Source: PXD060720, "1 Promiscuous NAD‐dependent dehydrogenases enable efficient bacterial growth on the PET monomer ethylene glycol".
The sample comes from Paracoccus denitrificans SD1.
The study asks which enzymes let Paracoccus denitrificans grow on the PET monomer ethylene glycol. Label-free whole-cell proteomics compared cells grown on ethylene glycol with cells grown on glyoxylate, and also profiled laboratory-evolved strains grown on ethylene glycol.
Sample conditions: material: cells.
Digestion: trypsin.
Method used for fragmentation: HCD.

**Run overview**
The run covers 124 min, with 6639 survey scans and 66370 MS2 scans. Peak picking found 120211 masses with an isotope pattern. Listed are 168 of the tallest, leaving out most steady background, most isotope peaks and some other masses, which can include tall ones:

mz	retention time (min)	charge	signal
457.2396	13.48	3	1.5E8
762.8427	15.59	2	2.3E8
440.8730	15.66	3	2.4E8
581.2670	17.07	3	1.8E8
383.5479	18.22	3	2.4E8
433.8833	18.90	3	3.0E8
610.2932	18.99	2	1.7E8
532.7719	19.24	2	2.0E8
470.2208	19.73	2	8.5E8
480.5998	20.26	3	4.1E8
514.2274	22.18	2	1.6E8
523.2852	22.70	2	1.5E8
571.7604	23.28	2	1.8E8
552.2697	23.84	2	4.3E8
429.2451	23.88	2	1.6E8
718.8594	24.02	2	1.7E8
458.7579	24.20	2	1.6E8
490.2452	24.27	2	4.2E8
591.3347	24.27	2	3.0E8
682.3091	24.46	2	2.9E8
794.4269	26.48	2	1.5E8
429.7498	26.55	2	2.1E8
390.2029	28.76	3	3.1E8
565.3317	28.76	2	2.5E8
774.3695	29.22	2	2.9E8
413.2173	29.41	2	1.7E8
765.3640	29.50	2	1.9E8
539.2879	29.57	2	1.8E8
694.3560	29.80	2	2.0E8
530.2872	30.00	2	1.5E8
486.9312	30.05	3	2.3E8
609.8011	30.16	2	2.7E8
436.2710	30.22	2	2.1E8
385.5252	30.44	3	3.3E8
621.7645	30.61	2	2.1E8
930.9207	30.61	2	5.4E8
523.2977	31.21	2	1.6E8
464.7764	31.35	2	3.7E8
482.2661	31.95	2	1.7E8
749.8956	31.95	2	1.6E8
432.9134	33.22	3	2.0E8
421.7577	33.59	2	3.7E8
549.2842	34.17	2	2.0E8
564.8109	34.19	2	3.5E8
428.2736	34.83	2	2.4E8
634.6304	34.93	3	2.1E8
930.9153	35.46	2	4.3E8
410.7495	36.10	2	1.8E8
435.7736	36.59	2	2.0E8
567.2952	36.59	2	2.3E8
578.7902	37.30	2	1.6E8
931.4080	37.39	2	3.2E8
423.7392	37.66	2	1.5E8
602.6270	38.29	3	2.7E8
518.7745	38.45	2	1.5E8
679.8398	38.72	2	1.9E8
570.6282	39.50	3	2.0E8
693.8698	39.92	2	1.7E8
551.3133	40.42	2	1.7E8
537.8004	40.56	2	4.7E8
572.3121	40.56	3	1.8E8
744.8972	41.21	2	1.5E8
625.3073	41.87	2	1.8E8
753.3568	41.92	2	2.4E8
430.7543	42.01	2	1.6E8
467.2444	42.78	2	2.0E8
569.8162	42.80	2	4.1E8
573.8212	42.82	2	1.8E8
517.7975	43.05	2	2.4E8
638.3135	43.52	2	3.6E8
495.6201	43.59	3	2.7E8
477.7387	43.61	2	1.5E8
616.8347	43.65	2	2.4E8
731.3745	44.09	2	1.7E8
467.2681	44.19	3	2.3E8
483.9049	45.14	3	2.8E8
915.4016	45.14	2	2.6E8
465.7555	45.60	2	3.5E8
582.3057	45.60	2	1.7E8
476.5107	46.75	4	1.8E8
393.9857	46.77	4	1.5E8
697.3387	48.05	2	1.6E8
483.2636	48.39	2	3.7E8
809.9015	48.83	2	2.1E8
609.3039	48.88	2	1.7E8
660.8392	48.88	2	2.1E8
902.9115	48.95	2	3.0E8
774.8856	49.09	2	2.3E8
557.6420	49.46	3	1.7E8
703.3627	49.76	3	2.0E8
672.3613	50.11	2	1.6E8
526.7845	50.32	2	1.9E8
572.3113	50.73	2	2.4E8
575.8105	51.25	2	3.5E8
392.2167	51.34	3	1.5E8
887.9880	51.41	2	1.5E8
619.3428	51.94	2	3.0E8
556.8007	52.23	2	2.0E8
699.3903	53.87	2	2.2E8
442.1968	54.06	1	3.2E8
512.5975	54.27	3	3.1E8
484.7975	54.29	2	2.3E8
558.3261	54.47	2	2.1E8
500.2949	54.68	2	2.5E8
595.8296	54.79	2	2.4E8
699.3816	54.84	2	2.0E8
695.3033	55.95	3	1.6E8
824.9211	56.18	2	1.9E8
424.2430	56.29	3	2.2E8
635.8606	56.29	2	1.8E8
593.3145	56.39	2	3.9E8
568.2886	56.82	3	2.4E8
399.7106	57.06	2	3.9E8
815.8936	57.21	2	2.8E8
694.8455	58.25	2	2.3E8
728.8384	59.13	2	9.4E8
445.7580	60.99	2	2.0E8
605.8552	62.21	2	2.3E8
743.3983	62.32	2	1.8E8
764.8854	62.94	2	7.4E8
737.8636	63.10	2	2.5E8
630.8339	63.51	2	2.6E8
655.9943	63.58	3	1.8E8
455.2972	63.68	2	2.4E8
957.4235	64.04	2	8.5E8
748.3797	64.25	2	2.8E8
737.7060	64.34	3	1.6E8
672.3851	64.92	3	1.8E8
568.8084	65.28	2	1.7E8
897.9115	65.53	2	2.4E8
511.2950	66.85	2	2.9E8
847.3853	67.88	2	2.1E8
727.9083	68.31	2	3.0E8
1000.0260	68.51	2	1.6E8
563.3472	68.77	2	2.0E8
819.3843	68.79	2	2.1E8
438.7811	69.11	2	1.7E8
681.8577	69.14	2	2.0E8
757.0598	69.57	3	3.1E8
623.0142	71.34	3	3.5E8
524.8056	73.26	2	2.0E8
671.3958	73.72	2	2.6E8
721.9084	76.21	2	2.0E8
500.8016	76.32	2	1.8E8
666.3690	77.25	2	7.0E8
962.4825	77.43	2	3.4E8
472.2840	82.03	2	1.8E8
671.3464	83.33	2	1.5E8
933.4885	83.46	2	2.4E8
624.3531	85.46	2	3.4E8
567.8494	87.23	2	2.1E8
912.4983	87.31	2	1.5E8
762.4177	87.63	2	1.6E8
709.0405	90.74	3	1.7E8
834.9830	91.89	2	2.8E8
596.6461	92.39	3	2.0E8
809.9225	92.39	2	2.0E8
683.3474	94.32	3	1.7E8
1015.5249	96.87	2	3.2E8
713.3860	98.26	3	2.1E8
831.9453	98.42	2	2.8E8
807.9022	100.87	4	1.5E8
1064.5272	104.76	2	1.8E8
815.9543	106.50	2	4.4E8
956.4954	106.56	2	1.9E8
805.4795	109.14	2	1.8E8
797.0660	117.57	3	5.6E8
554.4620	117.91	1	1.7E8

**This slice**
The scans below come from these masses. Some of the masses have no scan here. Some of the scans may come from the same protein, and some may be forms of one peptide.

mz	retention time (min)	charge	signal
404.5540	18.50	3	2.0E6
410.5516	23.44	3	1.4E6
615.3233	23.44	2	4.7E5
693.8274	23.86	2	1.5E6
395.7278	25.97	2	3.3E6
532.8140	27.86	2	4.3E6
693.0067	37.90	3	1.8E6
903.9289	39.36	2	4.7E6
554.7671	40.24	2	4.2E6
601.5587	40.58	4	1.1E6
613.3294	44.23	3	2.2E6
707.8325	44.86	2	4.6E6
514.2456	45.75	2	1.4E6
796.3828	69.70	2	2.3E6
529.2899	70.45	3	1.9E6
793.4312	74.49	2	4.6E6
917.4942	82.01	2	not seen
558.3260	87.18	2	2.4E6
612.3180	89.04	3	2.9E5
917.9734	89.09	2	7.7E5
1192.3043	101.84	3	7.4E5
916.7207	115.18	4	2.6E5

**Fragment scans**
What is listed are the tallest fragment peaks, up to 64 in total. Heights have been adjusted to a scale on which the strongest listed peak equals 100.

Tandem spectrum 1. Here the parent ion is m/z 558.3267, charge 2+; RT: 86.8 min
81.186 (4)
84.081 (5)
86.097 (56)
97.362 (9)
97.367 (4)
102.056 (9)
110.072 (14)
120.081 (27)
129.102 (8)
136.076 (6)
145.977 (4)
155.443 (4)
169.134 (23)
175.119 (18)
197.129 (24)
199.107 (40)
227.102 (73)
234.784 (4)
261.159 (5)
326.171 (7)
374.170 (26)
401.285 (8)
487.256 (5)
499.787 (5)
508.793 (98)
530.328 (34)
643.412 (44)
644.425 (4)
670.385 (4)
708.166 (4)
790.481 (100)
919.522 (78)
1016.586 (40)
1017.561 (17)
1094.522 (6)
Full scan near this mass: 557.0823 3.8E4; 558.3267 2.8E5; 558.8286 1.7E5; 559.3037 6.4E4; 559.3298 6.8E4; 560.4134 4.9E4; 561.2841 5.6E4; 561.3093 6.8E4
What it could be: {"VPEFIELIR": "secure"}
Annotation: 86.10 = imm. L/I, 102.06 = imm. E, 120.08 = imm. F, 169.13 = a2, 175.12 = y1, 197.13 = b2, 199.11 = internal-PE-28, 227.10 = internal-PE, 261.16 = internal-FI, 326.17 = b3, 374.17 = internal-PEF, 401.29 = y3, 487.26 = internal-PEFI, 499.79 = y8-18^2, 508.79 = y8^2, 530.33 = y4, 643.41 = y5, 790.48 = y6, 919.52 = y7, 1016.59 = y8

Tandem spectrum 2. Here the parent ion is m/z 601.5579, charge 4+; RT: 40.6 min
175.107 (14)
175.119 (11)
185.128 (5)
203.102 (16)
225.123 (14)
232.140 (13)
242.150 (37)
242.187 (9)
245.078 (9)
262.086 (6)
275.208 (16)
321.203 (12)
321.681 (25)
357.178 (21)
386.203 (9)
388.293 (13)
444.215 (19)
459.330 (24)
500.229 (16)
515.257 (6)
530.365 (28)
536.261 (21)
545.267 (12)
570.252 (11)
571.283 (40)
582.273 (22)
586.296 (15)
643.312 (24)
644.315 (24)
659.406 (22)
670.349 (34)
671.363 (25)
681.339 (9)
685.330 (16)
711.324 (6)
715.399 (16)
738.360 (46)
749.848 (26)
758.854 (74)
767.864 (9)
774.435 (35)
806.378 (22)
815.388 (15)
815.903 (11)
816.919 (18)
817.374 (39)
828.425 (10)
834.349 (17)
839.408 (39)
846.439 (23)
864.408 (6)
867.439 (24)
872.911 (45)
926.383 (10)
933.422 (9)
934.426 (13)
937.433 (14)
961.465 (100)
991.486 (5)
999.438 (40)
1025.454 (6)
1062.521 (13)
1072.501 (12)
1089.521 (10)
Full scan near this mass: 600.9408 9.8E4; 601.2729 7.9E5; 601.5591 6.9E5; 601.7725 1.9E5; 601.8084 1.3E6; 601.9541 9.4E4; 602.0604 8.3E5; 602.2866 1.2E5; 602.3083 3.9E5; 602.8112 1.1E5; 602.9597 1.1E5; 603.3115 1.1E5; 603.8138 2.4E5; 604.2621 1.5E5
What it could be: {"AVRDEVTGYAHSTEIDEAALKK": "secure"}
Annotation: 185.13 = internal-AL, 242.19 = internal-LK, 245.08 = internal-DE, 275.21 = y2, 321.20 = y6-18^2, 386.20 = b7^2, 388.29 = y3, 459.33 = y4, 530.37 = y5, 571.28 = b5, 582.27 = b16^3, 659.41 = y6, 670.35 = b6, 671.36 = y12^2, 685.33 = b13-18^2, 749.85 = b14-18^2, 758.85 = b14^2, 774.44 = y7, 815.39 = b15^2, 816.92 = y15^2, 828.43 = b8, 864.41 = b16-17^2, 867.44 = y16^2, 872.91 = b16^2, 937.43 = b17^2, 991.49 = b9, 1062.52 = b10

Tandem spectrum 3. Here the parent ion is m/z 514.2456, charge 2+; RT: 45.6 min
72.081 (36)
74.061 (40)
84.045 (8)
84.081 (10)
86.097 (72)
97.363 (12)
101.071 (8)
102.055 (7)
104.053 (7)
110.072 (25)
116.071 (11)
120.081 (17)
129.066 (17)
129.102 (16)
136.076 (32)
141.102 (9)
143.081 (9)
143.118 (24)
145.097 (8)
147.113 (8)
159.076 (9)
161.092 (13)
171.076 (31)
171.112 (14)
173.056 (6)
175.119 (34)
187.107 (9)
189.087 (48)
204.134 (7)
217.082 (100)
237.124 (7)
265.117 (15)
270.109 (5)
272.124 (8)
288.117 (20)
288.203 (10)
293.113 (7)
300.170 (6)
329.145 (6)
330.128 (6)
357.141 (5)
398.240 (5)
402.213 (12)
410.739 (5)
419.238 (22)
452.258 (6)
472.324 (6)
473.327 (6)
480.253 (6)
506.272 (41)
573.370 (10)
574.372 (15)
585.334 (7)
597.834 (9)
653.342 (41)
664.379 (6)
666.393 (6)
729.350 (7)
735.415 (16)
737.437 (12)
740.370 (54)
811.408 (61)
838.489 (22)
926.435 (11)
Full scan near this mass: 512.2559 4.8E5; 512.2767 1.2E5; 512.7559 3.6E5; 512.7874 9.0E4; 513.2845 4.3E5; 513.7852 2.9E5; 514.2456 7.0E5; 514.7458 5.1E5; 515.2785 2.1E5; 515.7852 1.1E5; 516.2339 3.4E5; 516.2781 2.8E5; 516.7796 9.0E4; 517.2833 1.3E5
What it could be: {"TDASFSPFR": "secure"}
Annotation: 74.06 = a1, 120.08 = imm. F, 159.08 = internal-AS, 175.12 = y1, 189.09 = a2, 217.08 = b2, 270.11 = b3-18, 288.12 = b3, 357.14 = b4-18, 402.21 = y3-17, 419.24 = y3, 506.27 = y4, 653.34 = y5, 740.37 = y6, 811.41 = y7, 926.44 = y8

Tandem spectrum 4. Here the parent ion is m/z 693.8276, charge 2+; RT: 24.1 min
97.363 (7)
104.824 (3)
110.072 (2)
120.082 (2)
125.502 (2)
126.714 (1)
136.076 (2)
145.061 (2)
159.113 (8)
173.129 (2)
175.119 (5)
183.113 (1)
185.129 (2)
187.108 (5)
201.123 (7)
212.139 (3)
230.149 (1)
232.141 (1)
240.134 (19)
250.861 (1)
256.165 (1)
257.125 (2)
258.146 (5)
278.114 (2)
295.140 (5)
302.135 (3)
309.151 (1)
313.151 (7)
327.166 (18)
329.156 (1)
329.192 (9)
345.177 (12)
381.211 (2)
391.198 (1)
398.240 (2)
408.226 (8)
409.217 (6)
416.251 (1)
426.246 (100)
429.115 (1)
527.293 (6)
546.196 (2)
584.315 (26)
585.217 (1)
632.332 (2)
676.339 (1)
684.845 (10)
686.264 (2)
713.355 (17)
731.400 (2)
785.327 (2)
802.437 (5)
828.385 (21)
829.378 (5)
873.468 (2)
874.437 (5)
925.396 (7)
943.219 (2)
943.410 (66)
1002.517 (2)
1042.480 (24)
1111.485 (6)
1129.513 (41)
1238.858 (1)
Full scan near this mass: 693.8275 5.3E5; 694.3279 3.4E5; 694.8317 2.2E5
What it could be: {"GSISVDDEGTPPGR": "secure"}
Annotation: 145.06 = b2, 159.11 = internal-SV-28, 173.13 = internal-SI-28, 175.12 = y1, 183.11 = internal-SI-18, 187.11 = internal-SV, 201.12 = internal-SI, 230.15 = a3, 232.14 = y2, 240.13 = b3-18, 258.15 = b3, 302.14 = internal-SVD, 327.17 = b4-18, 329.19 = y3, 345.18 = b4, 409.22 = y4-17, 426.25 = y4, 527.29 = y5, 584.32 = y6, 713.36 = y7, 785.33 = b8-18, 828.39 = y8, 925.40 = y9-18, 943.41 = y9, 1042.48 = y10, 1129.51 = y11

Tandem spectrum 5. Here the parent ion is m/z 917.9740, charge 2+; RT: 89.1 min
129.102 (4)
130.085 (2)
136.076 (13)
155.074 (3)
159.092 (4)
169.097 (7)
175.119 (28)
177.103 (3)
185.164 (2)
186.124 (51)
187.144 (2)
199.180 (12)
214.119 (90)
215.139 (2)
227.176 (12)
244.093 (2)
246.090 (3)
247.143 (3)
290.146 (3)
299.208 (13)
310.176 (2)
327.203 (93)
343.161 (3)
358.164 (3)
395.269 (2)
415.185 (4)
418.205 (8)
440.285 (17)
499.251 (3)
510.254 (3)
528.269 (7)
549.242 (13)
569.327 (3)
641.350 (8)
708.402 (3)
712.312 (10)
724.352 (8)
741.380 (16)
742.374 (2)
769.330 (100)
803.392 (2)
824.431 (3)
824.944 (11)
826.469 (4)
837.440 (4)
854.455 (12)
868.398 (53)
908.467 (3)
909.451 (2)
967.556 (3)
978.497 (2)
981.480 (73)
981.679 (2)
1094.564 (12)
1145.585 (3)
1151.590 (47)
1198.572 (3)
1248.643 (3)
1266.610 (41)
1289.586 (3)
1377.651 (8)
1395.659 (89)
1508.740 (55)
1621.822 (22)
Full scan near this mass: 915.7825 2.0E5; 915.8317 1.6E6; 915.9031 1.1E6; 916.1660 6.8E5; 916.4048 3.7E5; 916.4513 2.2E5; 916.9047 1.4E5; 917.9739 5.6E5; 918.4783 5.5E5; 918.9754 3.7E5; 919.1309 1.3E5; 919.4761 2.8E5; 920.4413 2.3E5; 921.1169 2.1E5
What it could be: {"NVLIEDGILVGYMQDR": "secure"}
Annotation: 136.08 = imm. Y, 175.12 = y1, 186.12 = a2, 199.18 = internal-LI-28, 214.12 = b2, 227.18 = internal-LI, 244.09 = internal-QD, 290.15 = y2, 299.21 = a3, 310.18 = b3-17, 327.20 = b3, 415.19 = internal-IEDG, 418.21 = y3, 440.29 = b4, 549.24 = y4, 569.33 = b5, 712.31 = y5, 724.35 = b7-17, 741.38 = b7, 769.33 = y6, 826.47 = a8, 837.44 = b8-17, 854.46 = b8, 868.40 = y7, 909.45 = precursor-17^2, 967.56 = b9, 981.48 = y8, 1094.56 = y9, 1151.59 = y10, 1266.61 = y11, 1377.65 = y12-18, 1395.66 = y12, 1508.74 = y13, 1621.82 = y14

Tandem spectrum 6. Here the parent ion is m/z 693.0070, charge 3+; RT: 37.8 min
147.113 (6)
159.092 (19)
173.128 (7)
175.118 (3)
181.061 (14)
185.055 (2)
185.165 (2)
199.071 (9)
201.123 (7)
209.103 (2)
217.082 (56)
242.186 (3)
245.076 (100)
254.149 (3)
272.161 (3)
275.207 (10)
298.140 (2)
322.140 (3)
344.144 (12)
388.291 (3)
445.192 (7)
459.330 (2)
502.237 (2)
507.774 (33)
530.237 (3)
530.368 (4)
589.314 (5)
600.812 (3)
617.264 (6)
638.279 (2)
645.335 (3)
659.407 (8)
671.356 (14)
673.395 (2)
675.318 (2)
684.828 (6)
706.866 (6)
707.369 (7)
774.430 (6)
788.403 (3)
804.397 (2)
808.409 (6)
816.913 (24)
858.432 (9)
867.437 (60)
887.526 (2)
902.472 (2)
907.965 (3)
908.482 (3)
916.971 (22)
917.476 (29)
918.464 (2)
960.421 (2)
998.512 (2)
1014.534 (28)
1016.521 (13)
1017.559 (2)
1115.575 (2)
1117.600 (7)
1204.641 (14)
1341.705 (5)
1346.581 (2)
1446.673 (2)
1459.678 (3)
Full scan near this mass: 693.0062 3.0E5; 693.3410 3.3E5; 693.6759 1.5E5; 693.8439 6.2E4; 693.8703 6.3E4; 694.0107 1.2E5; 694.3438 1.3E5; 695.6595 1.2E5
Relative to scan 2, this peptide measures about 326.20 Da lighter. Shared peaks include scan 2's y3, y4, y5, y6, y7, y12^2, y15^2 and y16^2. Shifted by that mass: scan 2's b5 to 245.08 (b2 here), b6 to 344.14 (b3 here).
What it could be: {"DEVTGYAHSTEIDEAALKK": "secure"}
Annotation: 147.11 = y1, 173.13 = internal-VT-28, 201.12 = internal-VT, 209.10 = internal-AH, 217.08 = a2, 242.19 = internal-LK, 245.08 = b2, 275.21 = y2, 322.14 = internal-TGY, 344.14 = b3, 388.29 = y3, 445.19 = b4, 459.33 = y4, 530.37 = y5, 659.41 = y6, 671.36 = y12^2, 706.87 = y13^2, 707.37 = y13^2+i, 774.43 = y7, 788.40 = y14^2, 816.91 = y15^2, 858.43 = y16-18^2, 867.44 = y16^2, 887.53 = y8, 907.97 = y17-18^2, 916.97 = y17^2, 917.48 = y17^2+i, 1117.60 = y10, 1204.64 = y11, 1341.71 = y12
Probable second peptide in the scan: GLTVNDNNVALTR (2+, m/z 693.87): 175.12 = y1, 272.16 = b3, 673.40 = y6, 902.47 = y8, 1115.58 = y10

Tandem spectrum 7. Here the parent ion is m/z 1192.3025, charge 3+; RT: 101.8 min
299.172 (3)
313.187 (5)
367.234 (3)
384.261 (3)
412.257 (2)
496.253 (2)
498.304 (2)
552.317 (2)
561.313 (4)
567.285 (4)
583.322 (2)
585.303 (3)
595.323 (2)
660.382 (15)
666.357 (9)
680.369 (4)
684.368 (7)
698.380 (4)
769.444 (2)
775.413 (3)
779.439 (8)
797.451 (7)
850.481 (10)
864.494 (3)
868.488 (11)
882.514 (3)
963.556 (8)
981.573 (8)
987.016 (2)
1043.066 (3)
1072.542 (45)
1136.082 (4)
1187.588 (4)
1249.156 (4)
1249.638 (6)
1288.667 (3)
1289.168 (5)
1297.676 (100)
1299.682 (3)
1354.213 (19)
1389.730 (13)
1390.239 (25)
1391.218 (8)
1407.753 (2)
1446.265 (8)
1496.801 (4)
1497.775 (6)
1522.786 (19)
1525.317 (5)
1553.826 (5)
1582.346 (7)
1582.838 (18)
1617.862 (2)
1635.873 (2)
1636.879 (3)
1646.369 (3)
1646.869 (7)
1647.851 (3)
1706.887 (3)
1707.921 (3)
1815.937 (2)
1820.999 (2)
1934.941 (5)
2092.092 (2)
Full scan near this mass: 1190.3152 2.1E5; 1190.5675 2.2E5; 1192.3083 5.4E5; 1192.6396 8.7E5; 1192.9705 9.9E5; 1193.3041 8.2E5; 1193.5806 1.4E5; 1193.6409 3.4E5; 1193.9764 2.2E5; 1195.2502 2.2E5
What it could be: {"LAVGAGGGTLALPPEGEIRPLYAAIDPAEDVPFAAR": "secure"}
Annotation: 299.17 = internal-AVGA, 384.26 = a5, 412.26 = b5, 561.31 = y5, 583.32 = b8, 660.38 = y6, 666.36 = b9-18, 684.37 = b9, 775.41 = y7, 779.44 = b10-18, 797.45 = b10, 850.48 = b11-18, 868.49 = b11, 963.56 = b12-18, 981.57 = b12, 1043.07 = y19^2, 1072.54 = y10, 1136.08 = y21^2, 1187.59 = y11, 1249.16 = y23^2, 1288.67 = y24-18^2, 1289.17 = y24-17^2, 1297.68 = y24^2, 1354.21 = y25^2, 1389.73 = y26^2, 1390.24 = y26^2+i, 1446.27 = y27^2, 1496.80 = y28^2, 1525.32 = y29^2, 1553.83 = y30^2, 1582.35 = y31^2, 1582.84 = y31^2+i, 1617.86 = y32^2, 1646.37 = y33^2, 1646.87 = y33^2+i, 1815.94 = y17

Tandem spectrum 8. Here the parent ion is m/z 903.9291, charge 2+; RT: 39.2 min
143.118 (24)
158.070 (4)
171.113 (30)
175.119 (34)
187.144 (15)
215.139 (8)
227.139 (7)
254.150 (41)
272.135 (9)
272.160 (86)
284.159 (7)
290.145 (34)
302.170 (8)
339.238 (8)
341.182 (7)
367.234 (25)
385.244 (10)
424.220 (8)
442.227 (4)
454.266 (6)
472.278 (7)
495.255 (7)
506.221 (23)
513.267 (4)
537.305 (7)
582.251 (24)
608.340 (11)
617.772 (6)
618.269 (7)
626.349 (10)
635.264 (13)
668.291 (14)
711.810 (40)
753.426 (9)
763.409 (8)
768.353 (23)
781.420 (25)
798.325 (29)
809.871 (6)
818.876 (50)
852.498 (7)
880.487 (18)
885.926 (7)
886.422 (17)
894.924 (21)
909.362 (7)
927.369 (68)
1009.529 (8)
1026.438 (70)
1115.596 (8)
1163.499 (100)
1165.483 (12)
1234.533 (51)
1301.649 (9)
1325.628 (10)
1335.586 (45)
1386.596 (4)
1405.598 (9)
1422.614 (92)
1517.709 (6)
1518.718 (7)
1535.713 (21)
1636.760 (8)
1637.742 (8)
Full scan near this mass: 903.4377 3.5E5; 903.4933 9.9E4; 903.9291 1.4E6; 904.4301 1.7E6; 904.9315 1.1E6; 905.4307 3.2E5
What it could be: unknown

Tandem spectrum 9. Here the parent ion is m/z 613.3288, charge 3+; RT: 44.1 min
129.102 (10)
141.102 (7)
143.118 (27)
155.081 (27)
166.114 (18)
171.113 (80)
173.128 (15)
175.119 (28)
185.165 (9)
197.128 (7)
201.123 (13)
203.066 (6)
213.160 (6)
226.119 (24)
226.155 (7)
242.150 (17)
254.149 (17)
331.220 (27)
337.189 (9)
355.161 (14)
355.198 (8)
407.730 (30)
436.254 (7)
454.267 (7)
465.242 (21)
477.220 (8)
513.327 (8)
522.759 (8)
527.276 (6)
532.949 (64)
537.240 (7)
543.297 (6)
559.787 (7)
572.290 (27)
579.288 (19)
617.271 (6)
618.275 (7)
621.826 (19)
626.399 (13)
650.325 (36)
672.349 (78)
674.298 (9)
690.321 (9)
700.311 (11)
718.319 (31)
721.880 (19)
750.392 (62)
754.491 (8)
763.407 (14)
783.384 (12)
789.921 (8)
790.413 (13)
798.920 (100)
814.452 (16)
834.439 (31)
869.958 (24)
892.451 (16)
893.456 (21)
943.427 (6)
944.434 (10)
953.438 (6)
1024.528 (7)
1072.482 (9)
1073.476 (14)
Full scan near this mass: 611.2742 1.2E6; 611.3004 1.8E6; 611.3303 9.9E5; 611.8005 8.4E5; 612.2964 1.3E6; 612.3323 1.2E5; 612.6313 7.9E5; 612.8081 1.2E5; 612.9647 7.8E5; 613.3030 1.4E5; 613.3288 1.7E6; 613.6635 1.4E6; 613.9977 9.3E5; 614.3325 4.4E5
What it could be: {"VAAPGVTVVDDGTIPDRR": "secure"}
Annotation: 143.12 = a2, 155.08 = internal-PG, 166.11 = y2^2, 171.11 = b2, 173.13 = internal-VT-28, 175.12 = y1, 201.12 = internal-VT, 226.12 = internal-APG, 242.15 = b3, 254.15 = internal-PGV, 331.22 = y2, 355.20 = internal-PGVT, 407.73 = y7^2, 454.27 = internal-PGVTV, 465.24 = y8^2, 522.76 = y9^2, 532.95 = y15^3, 543.30 = y4, 572.29 = y10^2, 621.83 = y11^2, 672.35 = y12^2, 721.88 = y13^2, 750.39 = y14^2, 789.92 = y15-18^2, 790.41 = y15-17^2, 798.92 = y15^2, 814.45 = y7, 834.44 = y16^2, 869.96 = y17^2, 1024.53 = b11

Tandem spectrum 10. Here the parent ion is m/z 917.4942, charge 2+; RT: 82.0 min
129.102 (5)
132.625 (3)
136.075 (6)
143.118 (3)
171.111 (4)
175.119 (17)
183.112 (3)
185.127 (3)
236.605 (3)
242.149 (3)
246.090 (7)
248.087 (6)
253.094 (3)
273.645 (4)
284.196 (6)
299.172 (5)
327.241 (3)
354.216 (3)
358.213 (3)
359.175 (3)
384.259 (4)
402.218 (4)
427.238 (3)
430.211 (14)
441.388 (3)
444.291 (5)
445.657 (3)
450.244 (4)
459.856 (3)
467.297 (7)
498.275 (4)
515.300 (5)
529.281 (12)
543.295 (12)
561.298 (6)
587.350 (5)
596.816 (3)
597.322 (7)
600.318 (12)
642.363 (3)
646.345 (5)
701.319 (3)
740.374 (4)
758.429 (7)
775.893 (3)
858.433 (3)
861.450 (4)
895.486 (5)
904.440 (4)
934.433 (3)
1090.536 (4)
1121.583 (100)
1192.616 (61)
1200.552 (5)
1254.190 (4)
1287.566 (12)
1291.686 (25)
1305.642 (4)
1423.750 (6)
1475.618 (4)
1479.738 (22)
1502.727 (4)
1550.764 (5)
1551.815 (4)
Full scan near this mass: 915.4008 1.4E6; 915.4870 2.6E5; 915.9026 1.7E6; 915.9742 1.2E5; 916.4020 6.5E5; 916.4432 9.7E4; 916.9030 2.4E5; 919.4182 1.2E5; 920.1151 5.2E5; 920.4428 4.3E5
What it could be: {"IGLAGMVAPEHWQGLVR": "secure"}
Annotation: 143.12 = a2, 171.11 = b2, 175.12 = y1, 185.13 = internal-LA, 242.15 = internal-GLA, 284.20 = b3, 299.17 = internal-QGL, 359.18 = internal-AGMV, 444.29 = y4, 515.30 = a6, 543.30 = b6, 561.30 = y9^2, 596.82 = y10^2, 642.36 = b7, 646.35 = y11^2, 740.37 = y13^2, 758.43 = y6, 775.89 = y14^2, 895.49 = y7, 1121.58 = y9, 1192.62 = y10, 1291.69 = y11, 1479.74 = y13, 1550.76 = y14

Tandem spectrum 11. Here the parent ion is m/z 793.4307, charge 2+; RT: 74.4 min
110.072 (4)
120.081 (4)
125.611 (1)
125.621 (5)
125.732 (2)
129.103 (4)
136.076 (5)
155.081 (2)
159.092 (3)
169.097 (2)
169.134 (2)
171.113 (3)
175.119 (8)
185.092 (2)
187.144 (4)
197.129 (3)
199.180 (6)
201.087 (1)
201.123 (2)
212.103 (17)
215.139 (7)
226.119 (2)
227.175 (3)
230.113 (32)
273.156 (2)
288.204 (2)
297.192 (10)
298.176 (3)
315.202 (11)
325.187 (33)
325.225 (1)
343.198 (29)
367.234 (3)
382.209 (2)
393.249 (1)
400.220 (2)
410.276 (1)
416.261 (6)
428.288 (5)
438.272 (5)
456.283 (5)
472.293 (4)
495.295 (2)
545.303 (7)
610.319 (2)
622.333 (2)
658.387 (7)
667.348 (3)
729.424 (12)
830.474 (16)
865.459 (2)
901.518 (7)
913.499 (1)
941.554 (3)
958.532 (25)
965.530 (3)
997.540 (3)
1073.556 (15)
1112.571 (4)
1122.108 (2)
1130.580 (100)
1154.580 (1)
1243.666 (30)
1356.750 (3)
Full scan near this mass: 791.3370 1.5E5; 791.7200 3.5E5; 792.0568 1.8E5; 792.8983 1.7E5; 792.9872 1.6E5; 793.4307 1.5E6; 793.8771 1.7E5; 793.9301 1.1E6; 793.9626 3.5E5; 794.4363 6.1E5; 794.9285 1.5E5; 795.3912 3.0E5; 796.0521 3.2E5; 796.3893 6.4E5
What it could be: {"GATLIGDGATALEQIR": "secure"}
Annotation: 171.11 = internal-IG, 175.12 = y1, 187.14 = internal-TL-28, 197.13 = internal-TL-18, 199.18 = internal-LI-28, 212.10 = b3-18, 215.14 = internal-TL, 227.18 = internal-LI, 230.11 = b3, 288.20 = y2, 315.20 = a4, 325.19 = b4-18, 343.20 = b4, 416.26 = y3, 428.29 = a5, 438.27 = b5-18, 456.28 = b5, 495.30 = b6-18, 545.30 = y4, 610.32 = b7-18, 622.33 = y12^2, 658.39 = y5, 729.42 = y6, 830.47 = y7, 901.52 = y8, 958.53 = y9, 1073.56 = y10, 1112.57 = y11-18, 1130.58 = y11, 1243.67 = y12, 1356.75 = y13

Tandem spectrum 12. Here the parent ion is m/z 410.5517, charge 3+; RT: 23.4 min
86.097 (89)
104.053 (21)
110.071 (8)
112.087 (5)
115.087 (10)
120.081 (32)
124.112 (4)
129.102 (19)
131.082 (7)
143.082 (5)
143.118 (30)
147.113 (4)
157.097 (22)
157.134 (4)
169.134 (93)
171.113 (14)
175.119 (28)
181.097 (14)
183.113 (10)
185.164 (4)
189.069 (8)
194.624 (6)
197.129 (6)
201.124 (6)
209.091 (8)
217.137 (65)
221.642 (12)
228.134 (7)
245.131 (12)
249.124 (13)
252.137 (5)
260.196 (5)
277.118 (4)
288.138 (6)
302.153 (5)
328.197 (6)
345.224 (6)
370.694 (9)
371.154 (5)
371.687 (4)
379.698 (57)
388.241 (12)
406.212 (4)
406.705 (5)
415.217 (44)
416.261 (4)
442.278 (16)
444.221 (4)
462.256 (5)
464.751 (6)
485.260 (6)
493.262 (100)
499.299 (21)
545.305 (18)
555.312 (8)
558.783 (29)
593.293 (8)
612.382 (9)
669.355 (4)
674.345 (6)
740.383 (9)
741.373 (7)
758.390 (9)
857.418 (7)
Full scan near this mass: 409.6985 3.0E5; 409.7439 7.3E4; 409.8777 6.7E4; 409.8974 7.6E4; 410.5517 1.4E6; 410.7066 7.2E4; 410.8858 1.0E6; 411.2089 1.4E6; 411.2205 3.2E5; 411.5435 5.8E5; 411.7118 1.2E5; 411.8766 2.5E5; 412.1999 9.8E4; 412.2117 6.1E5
What it could be: {"LMGVAPTGN(+0.98)GRR": "secure"}
Annotation: 86.10 = imm. L/I, 104.05 = imm. M, 112.09 = imm. R-17, 129.10 = internal-GV-28, 143.12 = internal-VA-28, 157.10 = internal-GV, 171.11 = internal-VA, 175.12 = y1, 189.07 = internal-MG, 194.62 = y3^2, 217.14 = a2, 228.13 = internal-GVA, 245.13 = b2, 252.14 = y4^2, 288.14 = internal-MGV, 302.15 = b3, 370.69 = y7-18^2, 371.15 = internal-PTGN(+0.98), 379.70 = y7^2, 388.24 = y3, 406.21 = y8-18^2, 406.71 = y8-17^2, 415.22 = y8^2, 464.75 = y9^2, 485.26 = y4-18, 493.26 = y10^2, 558.78 = y11^2, 740.38 = y7-18, 758.39 = y7

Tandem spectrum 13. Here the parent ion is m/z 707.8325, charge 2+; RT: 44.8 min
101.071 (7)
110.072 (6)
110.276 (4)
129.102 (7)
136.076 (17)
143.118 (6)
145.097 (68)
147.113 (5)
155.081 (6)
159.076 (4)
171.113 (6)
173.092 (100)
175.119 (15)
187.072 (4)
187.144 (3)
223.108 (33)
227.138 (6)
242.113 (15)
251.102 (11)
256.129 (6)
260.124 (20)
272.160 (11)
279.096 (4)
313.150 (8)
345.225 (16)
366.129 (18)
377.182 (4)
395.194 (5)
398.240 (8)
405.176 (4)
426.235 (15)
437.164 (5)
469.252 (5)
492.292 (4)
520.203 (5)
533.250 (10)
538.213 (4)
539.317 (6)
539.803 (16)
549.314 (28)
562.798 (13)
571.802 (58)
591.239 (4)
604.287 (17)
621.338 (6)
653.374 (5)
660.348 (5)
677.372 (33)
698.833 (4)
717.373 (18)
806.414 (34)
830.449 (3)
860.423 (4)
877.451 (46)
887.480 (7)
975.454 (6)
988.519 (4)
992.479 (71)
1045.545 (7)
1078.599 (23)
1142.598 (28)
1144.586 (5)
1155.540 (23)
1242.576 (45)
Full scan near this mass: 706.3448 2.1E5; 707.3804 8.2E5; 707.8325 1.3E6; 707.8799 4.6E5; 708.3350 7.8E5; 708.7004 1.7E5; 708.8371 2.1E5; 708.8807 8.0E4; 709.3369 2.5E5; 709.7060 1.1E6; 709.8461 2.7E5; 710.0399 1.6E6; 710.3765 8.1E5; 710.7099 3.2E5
What it could be: {"TASYDAEQGFGLR": "secure"}
Annotation: 101.07 = imm. Q, 136.08 = imm. Y, 143.12 = internal-GL-28, 145.10 = a2, 155.08 = b2-18, 159.08 = internal-AS, 171.11 = internal-GL, 173.09 = b2, 175.12 = y1, 187.07 = internal-DA, 223.11 = internal-SY-28, 242.11 = b3-18, 251.10 = internal-SY, 260.12 = b3, 279.10 = internal-YD, 345.23 = y3, 366.13 = internal-SYD, 395.19 = y7-17^2, 405.18 = b4-18, 437.16 = internal-ASYD, 492.29 = y4, 520.20 = b5-18, 538.21 = b5, 549.31 = y5, 591.24 = b6-18, 660.35 = y6-17, 677.37 = y6, 698.83 = precursor-18^2, 806.41 = y7, 860.42 = y8-17, 877.45 = y8, 975.45 = y9-17, 992.48 = y9, 1155.54 = y10, 1242.58 = y11
Probable second peptide in the scan: TAVPGTGIIAGGPM(+15.99)R (2+, m/z 707.38): 272.16 = b3, 426.24 = b5, 533.25 = y5, 604.29 = y6, 717.37 = y7, 830.45 = y8, 887.48 = y9, 988.52 = y10, 1045.55 = y11, 1142.60 = y12

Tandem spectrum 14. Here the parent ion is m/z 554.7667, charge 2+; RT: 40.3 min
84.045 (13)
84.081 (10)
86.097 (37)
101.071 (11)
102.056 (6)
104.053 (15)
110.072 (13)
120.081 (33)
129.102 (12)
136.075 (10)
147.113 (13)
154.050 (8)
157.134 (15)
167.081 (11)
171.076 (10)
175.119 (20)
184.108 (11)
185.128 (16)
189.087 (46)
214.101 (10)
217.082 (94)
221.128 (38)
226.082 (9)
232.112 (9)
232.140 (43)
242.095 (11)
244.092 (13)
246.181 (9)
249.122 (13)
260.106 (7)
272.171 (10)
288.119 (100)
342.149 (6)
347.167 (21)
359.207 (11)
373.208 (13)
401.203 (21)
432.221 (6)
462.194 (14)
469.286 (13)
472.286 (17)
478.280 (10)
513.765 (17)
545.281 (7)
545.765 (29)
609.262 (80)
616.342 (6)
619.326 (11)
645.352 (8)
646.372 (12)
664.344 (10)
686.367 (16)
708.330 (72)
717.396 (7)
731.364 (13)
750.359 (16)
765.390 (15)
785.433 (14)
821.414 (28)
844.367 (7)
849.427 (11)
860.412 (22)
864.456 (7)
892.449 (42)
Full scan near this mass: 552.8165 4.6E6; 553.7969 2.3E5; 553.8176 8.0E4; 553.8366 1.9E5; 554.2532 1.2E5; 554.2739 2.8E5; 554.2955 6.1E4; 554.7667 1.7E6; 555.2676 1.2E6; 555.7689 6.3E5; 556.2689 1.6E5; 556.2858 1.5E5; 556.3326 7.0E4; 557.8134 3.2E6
What it could be: {"SEALVFDDGR": "secure"}
Annotation: 84.05 = imm. E-18, 86.10 = imm. L/I, 102.06 = imm. E, 120.08 = imm. F, 157.13 = internal-AL-28, 175.12 = y1, 185.13 = internal-AL, 189.09 = a2, 217.08 = b2, 232.14 = y2, 288.12 = b3, 347.17 = y3, 373.21 = a4, 401.20 = b4, 462.19 = y4, 545.77 = precursor-18^2, 609.26 = y5, 708.33 = y6, 821.41 = y7, 892.45 = y8
Probable second peptide in the scan: TFEDALEAGR (2+, m/z 554.77): 249.12 = b2, 432.22 = y4, 616.34 = y6, 731.36 = y7, 860.41 = y8

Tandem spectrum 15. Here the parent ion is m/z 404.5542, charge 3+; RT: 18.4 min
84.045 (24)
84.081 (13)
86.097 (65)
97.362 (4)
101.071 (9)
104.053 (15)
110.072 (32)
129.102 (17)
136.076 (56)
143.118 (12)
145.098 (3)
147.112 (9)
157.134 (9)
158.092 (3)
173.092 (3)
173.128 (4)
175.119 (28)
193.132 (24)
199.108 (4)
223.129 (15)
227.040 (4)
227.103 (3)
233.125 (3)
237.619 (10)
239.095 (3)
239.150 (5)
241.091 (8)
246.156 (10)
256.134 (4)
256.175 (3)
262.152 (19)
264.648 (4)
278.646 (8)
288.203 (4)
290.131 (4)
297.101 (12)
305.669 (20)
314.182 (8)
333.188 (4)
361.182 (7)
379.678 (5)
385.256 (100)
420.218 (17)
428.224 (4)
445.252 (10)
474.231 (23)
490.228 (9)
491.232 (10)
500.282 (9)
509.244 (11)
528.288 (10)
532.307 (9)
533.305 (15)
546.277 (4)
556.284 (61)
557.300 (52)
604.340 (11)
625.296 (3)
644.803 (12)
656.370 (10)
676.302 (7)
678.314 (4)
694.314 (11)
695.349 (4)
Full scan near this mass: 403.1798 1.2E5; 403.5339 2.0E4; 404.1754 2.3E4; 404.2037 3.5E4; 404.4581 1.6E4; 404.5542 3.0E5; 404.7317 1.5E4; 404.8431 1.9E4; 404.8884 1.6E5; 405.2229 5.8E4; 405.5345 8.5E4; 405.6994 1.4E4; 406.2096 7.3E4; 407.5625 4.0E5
What it could be: {"VRN(+0.98)GQVGDPIR": "probable"}
Annotation: 84.05 = imm. Q-17, 86.10 = imm. L/I, 101.07 = imm. Q, 158.09 = y1-17, 175.12 = y1, 193.13 = y3^2, 239.15 = b2-17, 256.18 = b2, 278.65 = b5^2, 288.20 = y2, 385.26 = y3, 428.22 = b4, 500.28 = y4, 528.29 = a5, 556.28 = b5, 557.30 = y5, 656.37 = y6, 695.35 = b7-17

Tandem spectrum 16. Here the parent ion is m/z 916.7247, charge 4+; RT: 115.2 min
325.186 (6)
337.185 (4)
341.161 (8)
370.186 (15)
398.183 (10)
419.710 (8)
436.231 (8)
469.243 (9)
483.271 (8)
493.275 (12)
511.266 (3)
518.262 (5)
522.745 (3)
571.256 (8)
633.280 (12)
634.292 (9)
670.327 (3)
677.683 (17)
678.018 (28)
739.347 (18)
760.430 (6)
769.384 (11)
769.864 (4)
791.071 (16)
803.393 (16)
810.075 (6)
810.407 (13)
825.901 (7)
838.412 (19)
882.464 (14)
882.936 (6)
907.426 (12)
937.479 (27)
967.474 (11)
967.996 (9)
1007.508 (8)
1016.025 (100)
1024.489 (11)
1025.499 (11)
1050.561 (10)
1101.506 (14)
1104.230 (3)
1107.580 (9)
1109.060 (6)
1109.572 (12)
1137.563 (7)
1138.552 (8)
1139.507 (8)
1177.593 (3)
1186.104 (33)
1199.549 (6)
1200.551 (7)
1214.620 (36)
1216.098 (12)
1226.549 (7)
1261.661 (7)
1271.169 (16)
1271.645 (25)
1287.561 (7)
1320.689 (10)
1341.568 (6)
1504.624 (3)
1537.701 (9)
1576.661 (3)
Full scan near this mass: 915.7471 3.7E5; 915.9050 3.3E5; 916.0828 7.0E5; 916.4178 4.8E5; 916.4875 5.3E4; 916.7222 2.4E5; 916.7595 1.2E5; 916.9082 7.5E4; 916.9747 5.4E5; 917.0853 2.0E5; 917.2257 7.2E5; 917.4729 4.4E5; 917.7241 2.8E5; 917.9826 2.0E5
What it could be: {"SVPAPAGVMDVVLGPGWPGILLHEAVGHGLEGDFNR": "probable"}
Annotation: 325.19 = internal-PAGV, 337.19 = b4-18, 341.16 = internal-PGW, 398.18 = internal-GPGW, 436.23 = y3, 493.28 = internal-LLHE, 522.75 = y9^2, 571.26 = internal-PAGVMD, 677.68 = y19^3, 678.02 = y19^3+i, 791.07 = y22^3, 810.08 = y23^3, 810.41 = b9, 825.90 = y15^2, 907.43 = y8, 1007.51 = y19-17^2, 1016.03 = y19^2, 1101.51 = y10, 1109.06 = y20^2, 1137.56 = y21^2, 1177.59 = y22-17^2, 1186.10 = y22^2, 1214.62 = y23^2, 1271.17 = y24^2, 1320.69 = y25^2, 1537.70 = y14

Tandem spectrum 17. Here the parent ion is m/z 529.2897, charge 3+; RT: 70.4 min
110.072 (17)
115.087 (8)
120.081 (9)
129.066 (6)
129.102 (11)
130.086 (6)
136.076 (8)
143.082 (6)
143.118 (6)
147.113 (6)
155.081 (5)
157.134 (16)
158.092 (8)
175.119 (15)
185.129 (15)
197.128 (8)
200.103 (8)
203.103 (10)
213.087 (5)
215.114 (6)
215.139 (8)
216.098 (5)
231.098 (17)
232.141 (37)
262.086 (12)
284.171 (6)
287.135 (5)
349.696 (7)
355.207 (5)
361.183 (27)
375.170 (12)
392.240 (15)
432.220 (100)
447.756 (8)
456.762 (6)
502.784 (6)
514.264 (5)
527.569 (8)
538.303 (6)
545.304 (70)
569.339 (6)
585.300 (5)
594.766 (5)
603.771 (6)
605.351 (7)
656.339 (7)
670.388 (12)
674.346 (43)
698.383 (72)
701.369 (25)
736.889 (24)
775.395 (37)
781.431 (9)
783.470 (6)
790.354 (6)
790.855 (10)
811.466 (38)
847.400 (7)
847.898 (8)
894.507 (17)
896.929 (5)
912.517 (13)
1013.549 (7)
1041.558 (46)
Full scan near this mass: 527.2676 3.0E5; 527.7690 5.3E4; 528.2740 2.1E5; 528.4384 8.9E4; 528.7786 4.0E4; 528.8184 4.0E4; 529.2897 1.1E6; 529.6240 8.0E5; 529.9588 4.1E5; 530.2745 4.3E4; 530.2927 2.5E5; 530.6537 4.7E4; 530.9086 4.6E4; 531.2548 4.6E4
What it could be: {"GATLIGDGATALEQIR": "uncertain"}
Annotation: 129.07 = b2, 158.09 = y1-17, 175.12 = y1, 545.30 = y4, 1041.56 = b12

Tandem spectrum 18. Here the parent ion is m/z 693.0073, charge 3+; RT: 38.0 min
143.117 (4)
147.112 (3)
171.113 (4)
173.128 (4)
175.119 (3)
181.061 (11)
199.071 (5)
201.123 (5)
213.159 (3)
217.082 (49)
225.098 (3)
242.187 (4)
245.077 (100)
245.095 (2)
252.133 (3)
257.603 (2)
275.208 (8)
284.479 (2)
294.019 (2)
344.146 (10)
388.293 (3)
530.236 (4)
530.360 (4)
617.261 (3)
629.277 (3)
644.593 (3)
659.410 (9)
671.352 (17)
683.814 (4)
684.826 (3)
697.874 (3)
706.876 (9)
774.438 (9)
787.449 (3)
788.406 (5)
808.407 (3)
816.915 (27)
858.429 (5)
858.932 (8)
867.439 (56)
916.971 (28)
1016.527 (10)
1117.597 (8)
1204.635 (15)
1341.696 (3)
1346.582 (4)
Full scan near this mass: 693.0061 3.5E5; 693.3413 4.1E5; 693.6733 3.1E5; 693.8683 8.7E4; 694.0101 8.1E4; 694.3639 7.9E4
Same precursor as scan 6 and at about the same time. Shared peaks include scan 6's y11, y12, y12^2, y13^2, y14^2, y15^2, y16^2 and y17^2.
What it could be: {"DEVTGYAHSTEIDEAALKK": "secure"}
Annotation: 147.11 = y1, 173.13 = internal-VT-28, 201.12 = internal-VT, 217.08 = a2, 225.10 = internal-HS, 242.19 = internal-LK, 245.08 = b2, 275.21 = y2, 344.15 = b3, 388.29 = y3, 530.36 = y5, 659.41 = y6, 671.35 = y12^2, 697.87 = y13-18^2, 706.88 = y13^2, 774.44 = y7, 788.41 = y14^2, 808.41 = y15-17^2, 816.92 = y15^2, 858.43 = y16-18^2, 858.93 = y16-17^2, 867.44 = y16^2, 916.97 = y17^2, 1117.60 = y10, 1204.64 = y11, 1341.70 = y12

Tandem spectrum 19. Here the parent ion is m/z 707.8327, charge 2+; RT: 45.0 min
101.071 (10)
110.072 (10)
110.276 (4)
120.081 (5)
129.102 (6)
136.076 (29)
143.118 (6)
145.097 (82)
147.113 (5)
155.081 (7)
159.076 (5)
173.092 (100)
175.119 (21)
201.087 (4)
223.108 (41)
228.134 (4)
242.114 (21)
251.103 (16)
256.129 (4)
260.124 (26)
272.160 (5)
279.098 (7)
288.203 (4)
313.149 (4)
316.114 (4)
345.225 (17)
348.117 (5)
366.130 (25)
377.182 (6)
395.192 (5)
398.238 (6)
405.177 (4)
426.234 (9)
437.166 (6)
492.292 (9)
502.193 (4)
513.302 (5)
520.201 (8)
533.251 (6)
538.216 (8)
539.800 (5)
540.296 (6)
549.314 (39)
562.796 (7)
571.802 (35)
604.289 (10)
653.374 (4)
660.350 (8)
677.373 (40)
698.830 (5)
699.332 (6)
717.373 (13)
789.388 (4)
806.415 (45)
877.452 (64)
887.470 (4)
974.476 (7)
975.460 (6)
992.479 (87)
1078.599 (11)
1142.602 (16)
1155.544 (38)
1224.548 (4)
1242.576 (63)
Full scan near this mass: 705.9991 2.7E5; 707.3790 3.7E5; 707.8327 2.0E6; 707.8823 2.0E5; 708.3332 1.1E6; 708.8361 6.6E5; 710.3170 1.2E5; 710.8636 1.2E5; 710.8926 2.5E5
The same precursor as scan 13 and at about the same time. The peaks in common include scan 13's y4, y5, y6, y7, y8, y9, y10 and y11.
What it could be: {"TASYDAEQGFGLR": "secure"}
Annotation: 101.07 = imm. Q, 120.08 = imm. F, 136.08 = imm. Y, 145.10 = a2, 155.08 = b2-18, 159.08 = internal-AS, 173.09 = b2, 175.12 = y1, 201.09 = internal-AE, 223.11 = internal-SY-28, 242.11 = b3-18, 251.10 = internal-SY, 260.12 = b3, 279.10 = internal-YD, 288.20 = y2, 316.11 = internal-DAE, 345.23 = y3, 348.12 = internal-SYD-18, 366.13 = internal-SYD, 405.18 = b4-18, 437.17 = internal-ASYD, 492.29 = y4, 520.20 = b5-18, 538.22 = b5, 549.31 = y5, 660.35 = y6-17, 677.37 = y6, 698.83 = precursor-18^2, 699.33 = precursor-18^2+i, 789.39 = y7-17, 806.42 = y7, 877.45 = y8, 974.48 = y9-18, 975.46 = y9-17, 992.48 = y9, 1155.54 = y10, 1242.58 = y11
Probable second peptide in the scan: TAVPGTGIIAGGPM(+15.99)R (2+, m/z 707.38): 272.16 = b3, 426.23 = b5, 533.25 = y5, 604.29 = y6, 717.37 = y7, 1142.60 = y12

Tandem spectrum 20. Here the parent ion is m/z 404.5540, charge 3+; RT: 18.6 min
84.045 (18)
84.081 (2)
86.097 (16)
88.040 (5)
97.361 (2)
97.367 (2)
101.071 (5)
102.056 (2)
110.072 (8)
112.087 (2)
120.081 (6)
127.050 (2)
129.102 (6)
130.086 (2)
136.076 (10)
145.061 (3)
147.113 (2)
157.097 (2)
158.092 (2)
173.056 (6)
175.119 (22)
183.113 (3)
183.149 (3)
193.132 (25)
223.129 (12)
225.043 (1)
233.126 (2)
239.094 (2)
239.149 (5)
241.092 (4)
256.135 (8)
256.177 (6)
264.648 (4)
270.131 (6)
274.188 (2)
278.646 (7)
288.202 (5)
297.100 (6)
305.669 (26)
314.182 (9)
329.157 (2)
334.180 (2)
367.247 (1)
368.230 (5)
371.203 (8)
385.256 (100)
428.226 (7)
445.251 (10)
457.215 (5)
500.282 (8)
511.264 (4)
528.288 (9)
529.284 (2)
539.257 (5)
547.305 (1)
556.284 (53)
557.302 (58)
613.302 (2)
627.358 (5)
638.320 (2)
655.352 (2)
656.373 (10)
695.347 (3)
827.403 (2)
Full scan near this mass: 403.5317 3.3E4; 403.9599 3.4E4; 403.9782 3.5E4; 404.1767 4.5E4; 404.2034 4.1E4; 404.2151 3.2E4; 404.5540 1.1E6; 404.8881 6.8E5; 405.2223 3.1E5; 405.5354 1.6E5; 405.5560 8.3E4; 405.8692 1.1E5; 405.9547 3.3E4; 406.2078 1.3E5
The same precursor as scan 15 and at about the same time. The peaks in common include scan 15's b5^2, y1, y2, y3, y3^2, y4, y5 and y6.
What it could be: {"VRN(+0.98)GQVGDPIR": "secure"}
Annotation: 84.05 = imm. Q-17, 86.10 = imm. L/I, 88.04 = imm. D, 101.07 = imm. Q, 112.09 = imm. R-17, 129.10 = internal-VG-28, 145.06 = internal-N(+0.98)G-28, 157.10 = internal-VG, 158.09 = y1-17, 173.06 = internal-N(+0.98)G, 175.12 = y1, 193.13 = y3^2, 239.15 = b2-17, 256.18 = b2, 270.13 = b5-17^2, 278.65 = b5^2, 288.20 = y2, 329.16 = internal-RN(+0.98)G, 367.25 = y3-18, 368.23 = y3-17, 371.20 = b3, 385.26 = y3, 428.23 = b4, 457.22 = internal-RN(+0.98)GQ, 500.28 = y4, 528.29 = a5, 539.26 = b5-17, 556.28 = b5, 557.30 = y5, 627.36 = a6, 638.32 = b6-17, 655.35 = b6, 656.37 = y6, 695.35 = b7-17, 827.40 = b8

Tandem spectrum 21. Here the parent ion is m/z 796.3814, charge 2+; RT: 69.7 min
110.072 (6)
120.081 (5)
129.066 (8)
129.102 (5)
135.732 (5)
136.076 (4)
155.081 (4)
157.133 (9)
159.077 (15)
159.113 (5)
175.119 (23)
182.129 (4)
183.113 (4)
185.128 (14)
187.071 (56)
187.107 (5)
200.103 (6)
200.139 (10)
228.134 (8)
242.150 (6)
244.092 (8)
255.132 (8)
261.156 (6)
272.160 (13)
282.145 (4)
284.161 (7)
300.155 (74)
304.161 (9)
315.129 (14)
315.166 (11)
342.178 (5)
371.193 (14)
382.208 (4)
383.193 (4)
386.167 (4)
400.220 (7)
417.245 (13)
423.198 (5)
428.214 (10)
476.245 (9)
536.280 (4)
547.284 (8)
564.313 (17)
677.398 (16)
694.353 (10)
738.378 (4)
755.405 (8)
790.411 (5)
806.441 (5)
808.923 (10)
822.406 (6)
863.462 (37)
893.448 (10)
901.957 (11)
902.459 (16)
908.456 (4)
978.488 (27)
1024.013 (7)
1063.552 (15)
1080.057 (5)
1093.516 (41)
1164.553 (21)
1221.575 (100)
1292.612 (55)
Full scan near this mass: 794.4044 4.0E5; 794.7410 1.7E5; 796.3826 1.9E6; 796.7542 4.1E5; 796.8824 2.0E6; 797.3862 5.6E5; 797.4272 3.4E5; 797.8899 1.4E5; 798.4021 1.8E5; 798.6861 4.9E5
What it could be: {"DALAGADDGELFLER": "secure"}
Annotation: 120.08 = imm. F, 129.07 = internal-AG, 157.13 = internal-AL-28, 159.08 = a2, 175.12 = y1, 185.13 = internal-AL, 187.07 = b2, 200.10 = internal-AGA, 242.15 = internal-LAG, 244.09 = internal-GAD, 272.16 = a3, 282.15 = b3-18, 300.16 = b3, 304.16 = y2, 315.13 = internal-AGAD, 371.19 = b4, 400.22 = y3-17, 417.25 = y3, 428.21 = b5, 547.28 = y4-17, 564.31 = y4, 677.40 = y5, 694.35 = y13-18^2, 806.44 = y6, 863.46 = y7, 978.49 = y8, 1093.52 = y9, 1164.55 = y10, 1221.58 = y11, 1292.61 = y12

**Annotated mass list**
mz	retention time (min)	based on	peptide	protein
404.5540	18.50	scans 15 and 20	VRN(+0.98)GQVGDPIR	Metalloprotease TldD (A1BA42)
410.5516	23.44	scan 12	LMGVAPTGN(+0.98)GRR	Metalloprotease TldD (A1BA42)
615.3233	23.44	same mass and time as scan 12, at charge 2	LMGVAPTGN(+0.98)GRR	Metalloprotease TldD (A1BA42)
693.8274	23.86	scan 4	GSISVDDEGTPPGR	Metalloprotease TldD (A1BA42)
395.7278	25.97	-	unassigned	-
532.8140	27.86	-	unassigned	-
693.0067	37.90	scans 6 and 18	DEVTGYAHSTEIDEAALKK	Metalloprotease TldD (A1BA42)
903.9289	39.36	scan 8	unassigned	-
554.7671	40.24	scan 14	SEALVFDDGR	Metalloprotease TldD (A1BA42)
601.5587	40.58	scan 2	AVRDEVTGYAHSTEIDEAALKK	Metalloprotease TldD (A1BA42)
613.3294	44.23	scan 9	VAAPGVTVVDDGTIPDRR	Metalloprotease TldD (A1BA42)
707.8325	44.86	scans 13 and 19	TASYDAEQGFGLR	Metalloprotease TldD (A1BA42)
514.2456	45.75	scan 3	TDASFSPFR	Metalloprotease TldD (A1BA42)
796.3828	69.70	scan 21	DALAGADDGELFLER	Metalloprotease TldD (A1BA42)
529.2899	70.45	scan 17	GATLIGDGATALEQIR (uncertain)	Metalloprotease TldD (A1BA42), if the peptide is right
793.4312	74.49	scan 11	GATLIGDGATALEQIR	Metalloprotease TldD (A1BA42)
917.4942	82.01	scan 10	IGLAGMVAPEHWQGLVR	Metalloprotease TldD (A1BA42)
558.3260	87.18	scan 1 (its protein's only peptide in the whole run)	VPEFIELIR	DUF72 domain-containing protein (A1BBW5) (rests on one peptide)
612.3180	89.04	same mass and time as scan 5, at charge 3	NVLIEDGILVGYMQDR	Metalloprotease TldD (A1BA42)
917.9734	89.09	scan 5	NVLIEDGILVGYMQDR	Metalloprotease TldD (A1BA42)
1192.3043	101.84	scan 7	LAVGAGGGTLALPPEGEIRPLYAAIDPAEDVPFAAR	Metalloprotease TldD (A1BA42)
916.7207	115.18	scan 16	SVPAPAGVMDVVLGPGWPGILLHEAVGHGLEGDFNR	Metalloprotease TldD (A1BA42)

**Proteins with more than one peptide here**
- Scans 2, 3, 4, 5, 6, 7, 9, 10, 11, 12, 13, 14, 15, 16, 18, 19, 20 and 21: 15 peptides of Metalloprotease TldD (Pden_4322, A1BA42). These scans cover residues 8-16, 30-44, 47-56, 59-93, 100-135, 209-225, 237-272, 286-333, 338-349 and 410-436 of its 479 residues. Scan 17 may belong here too.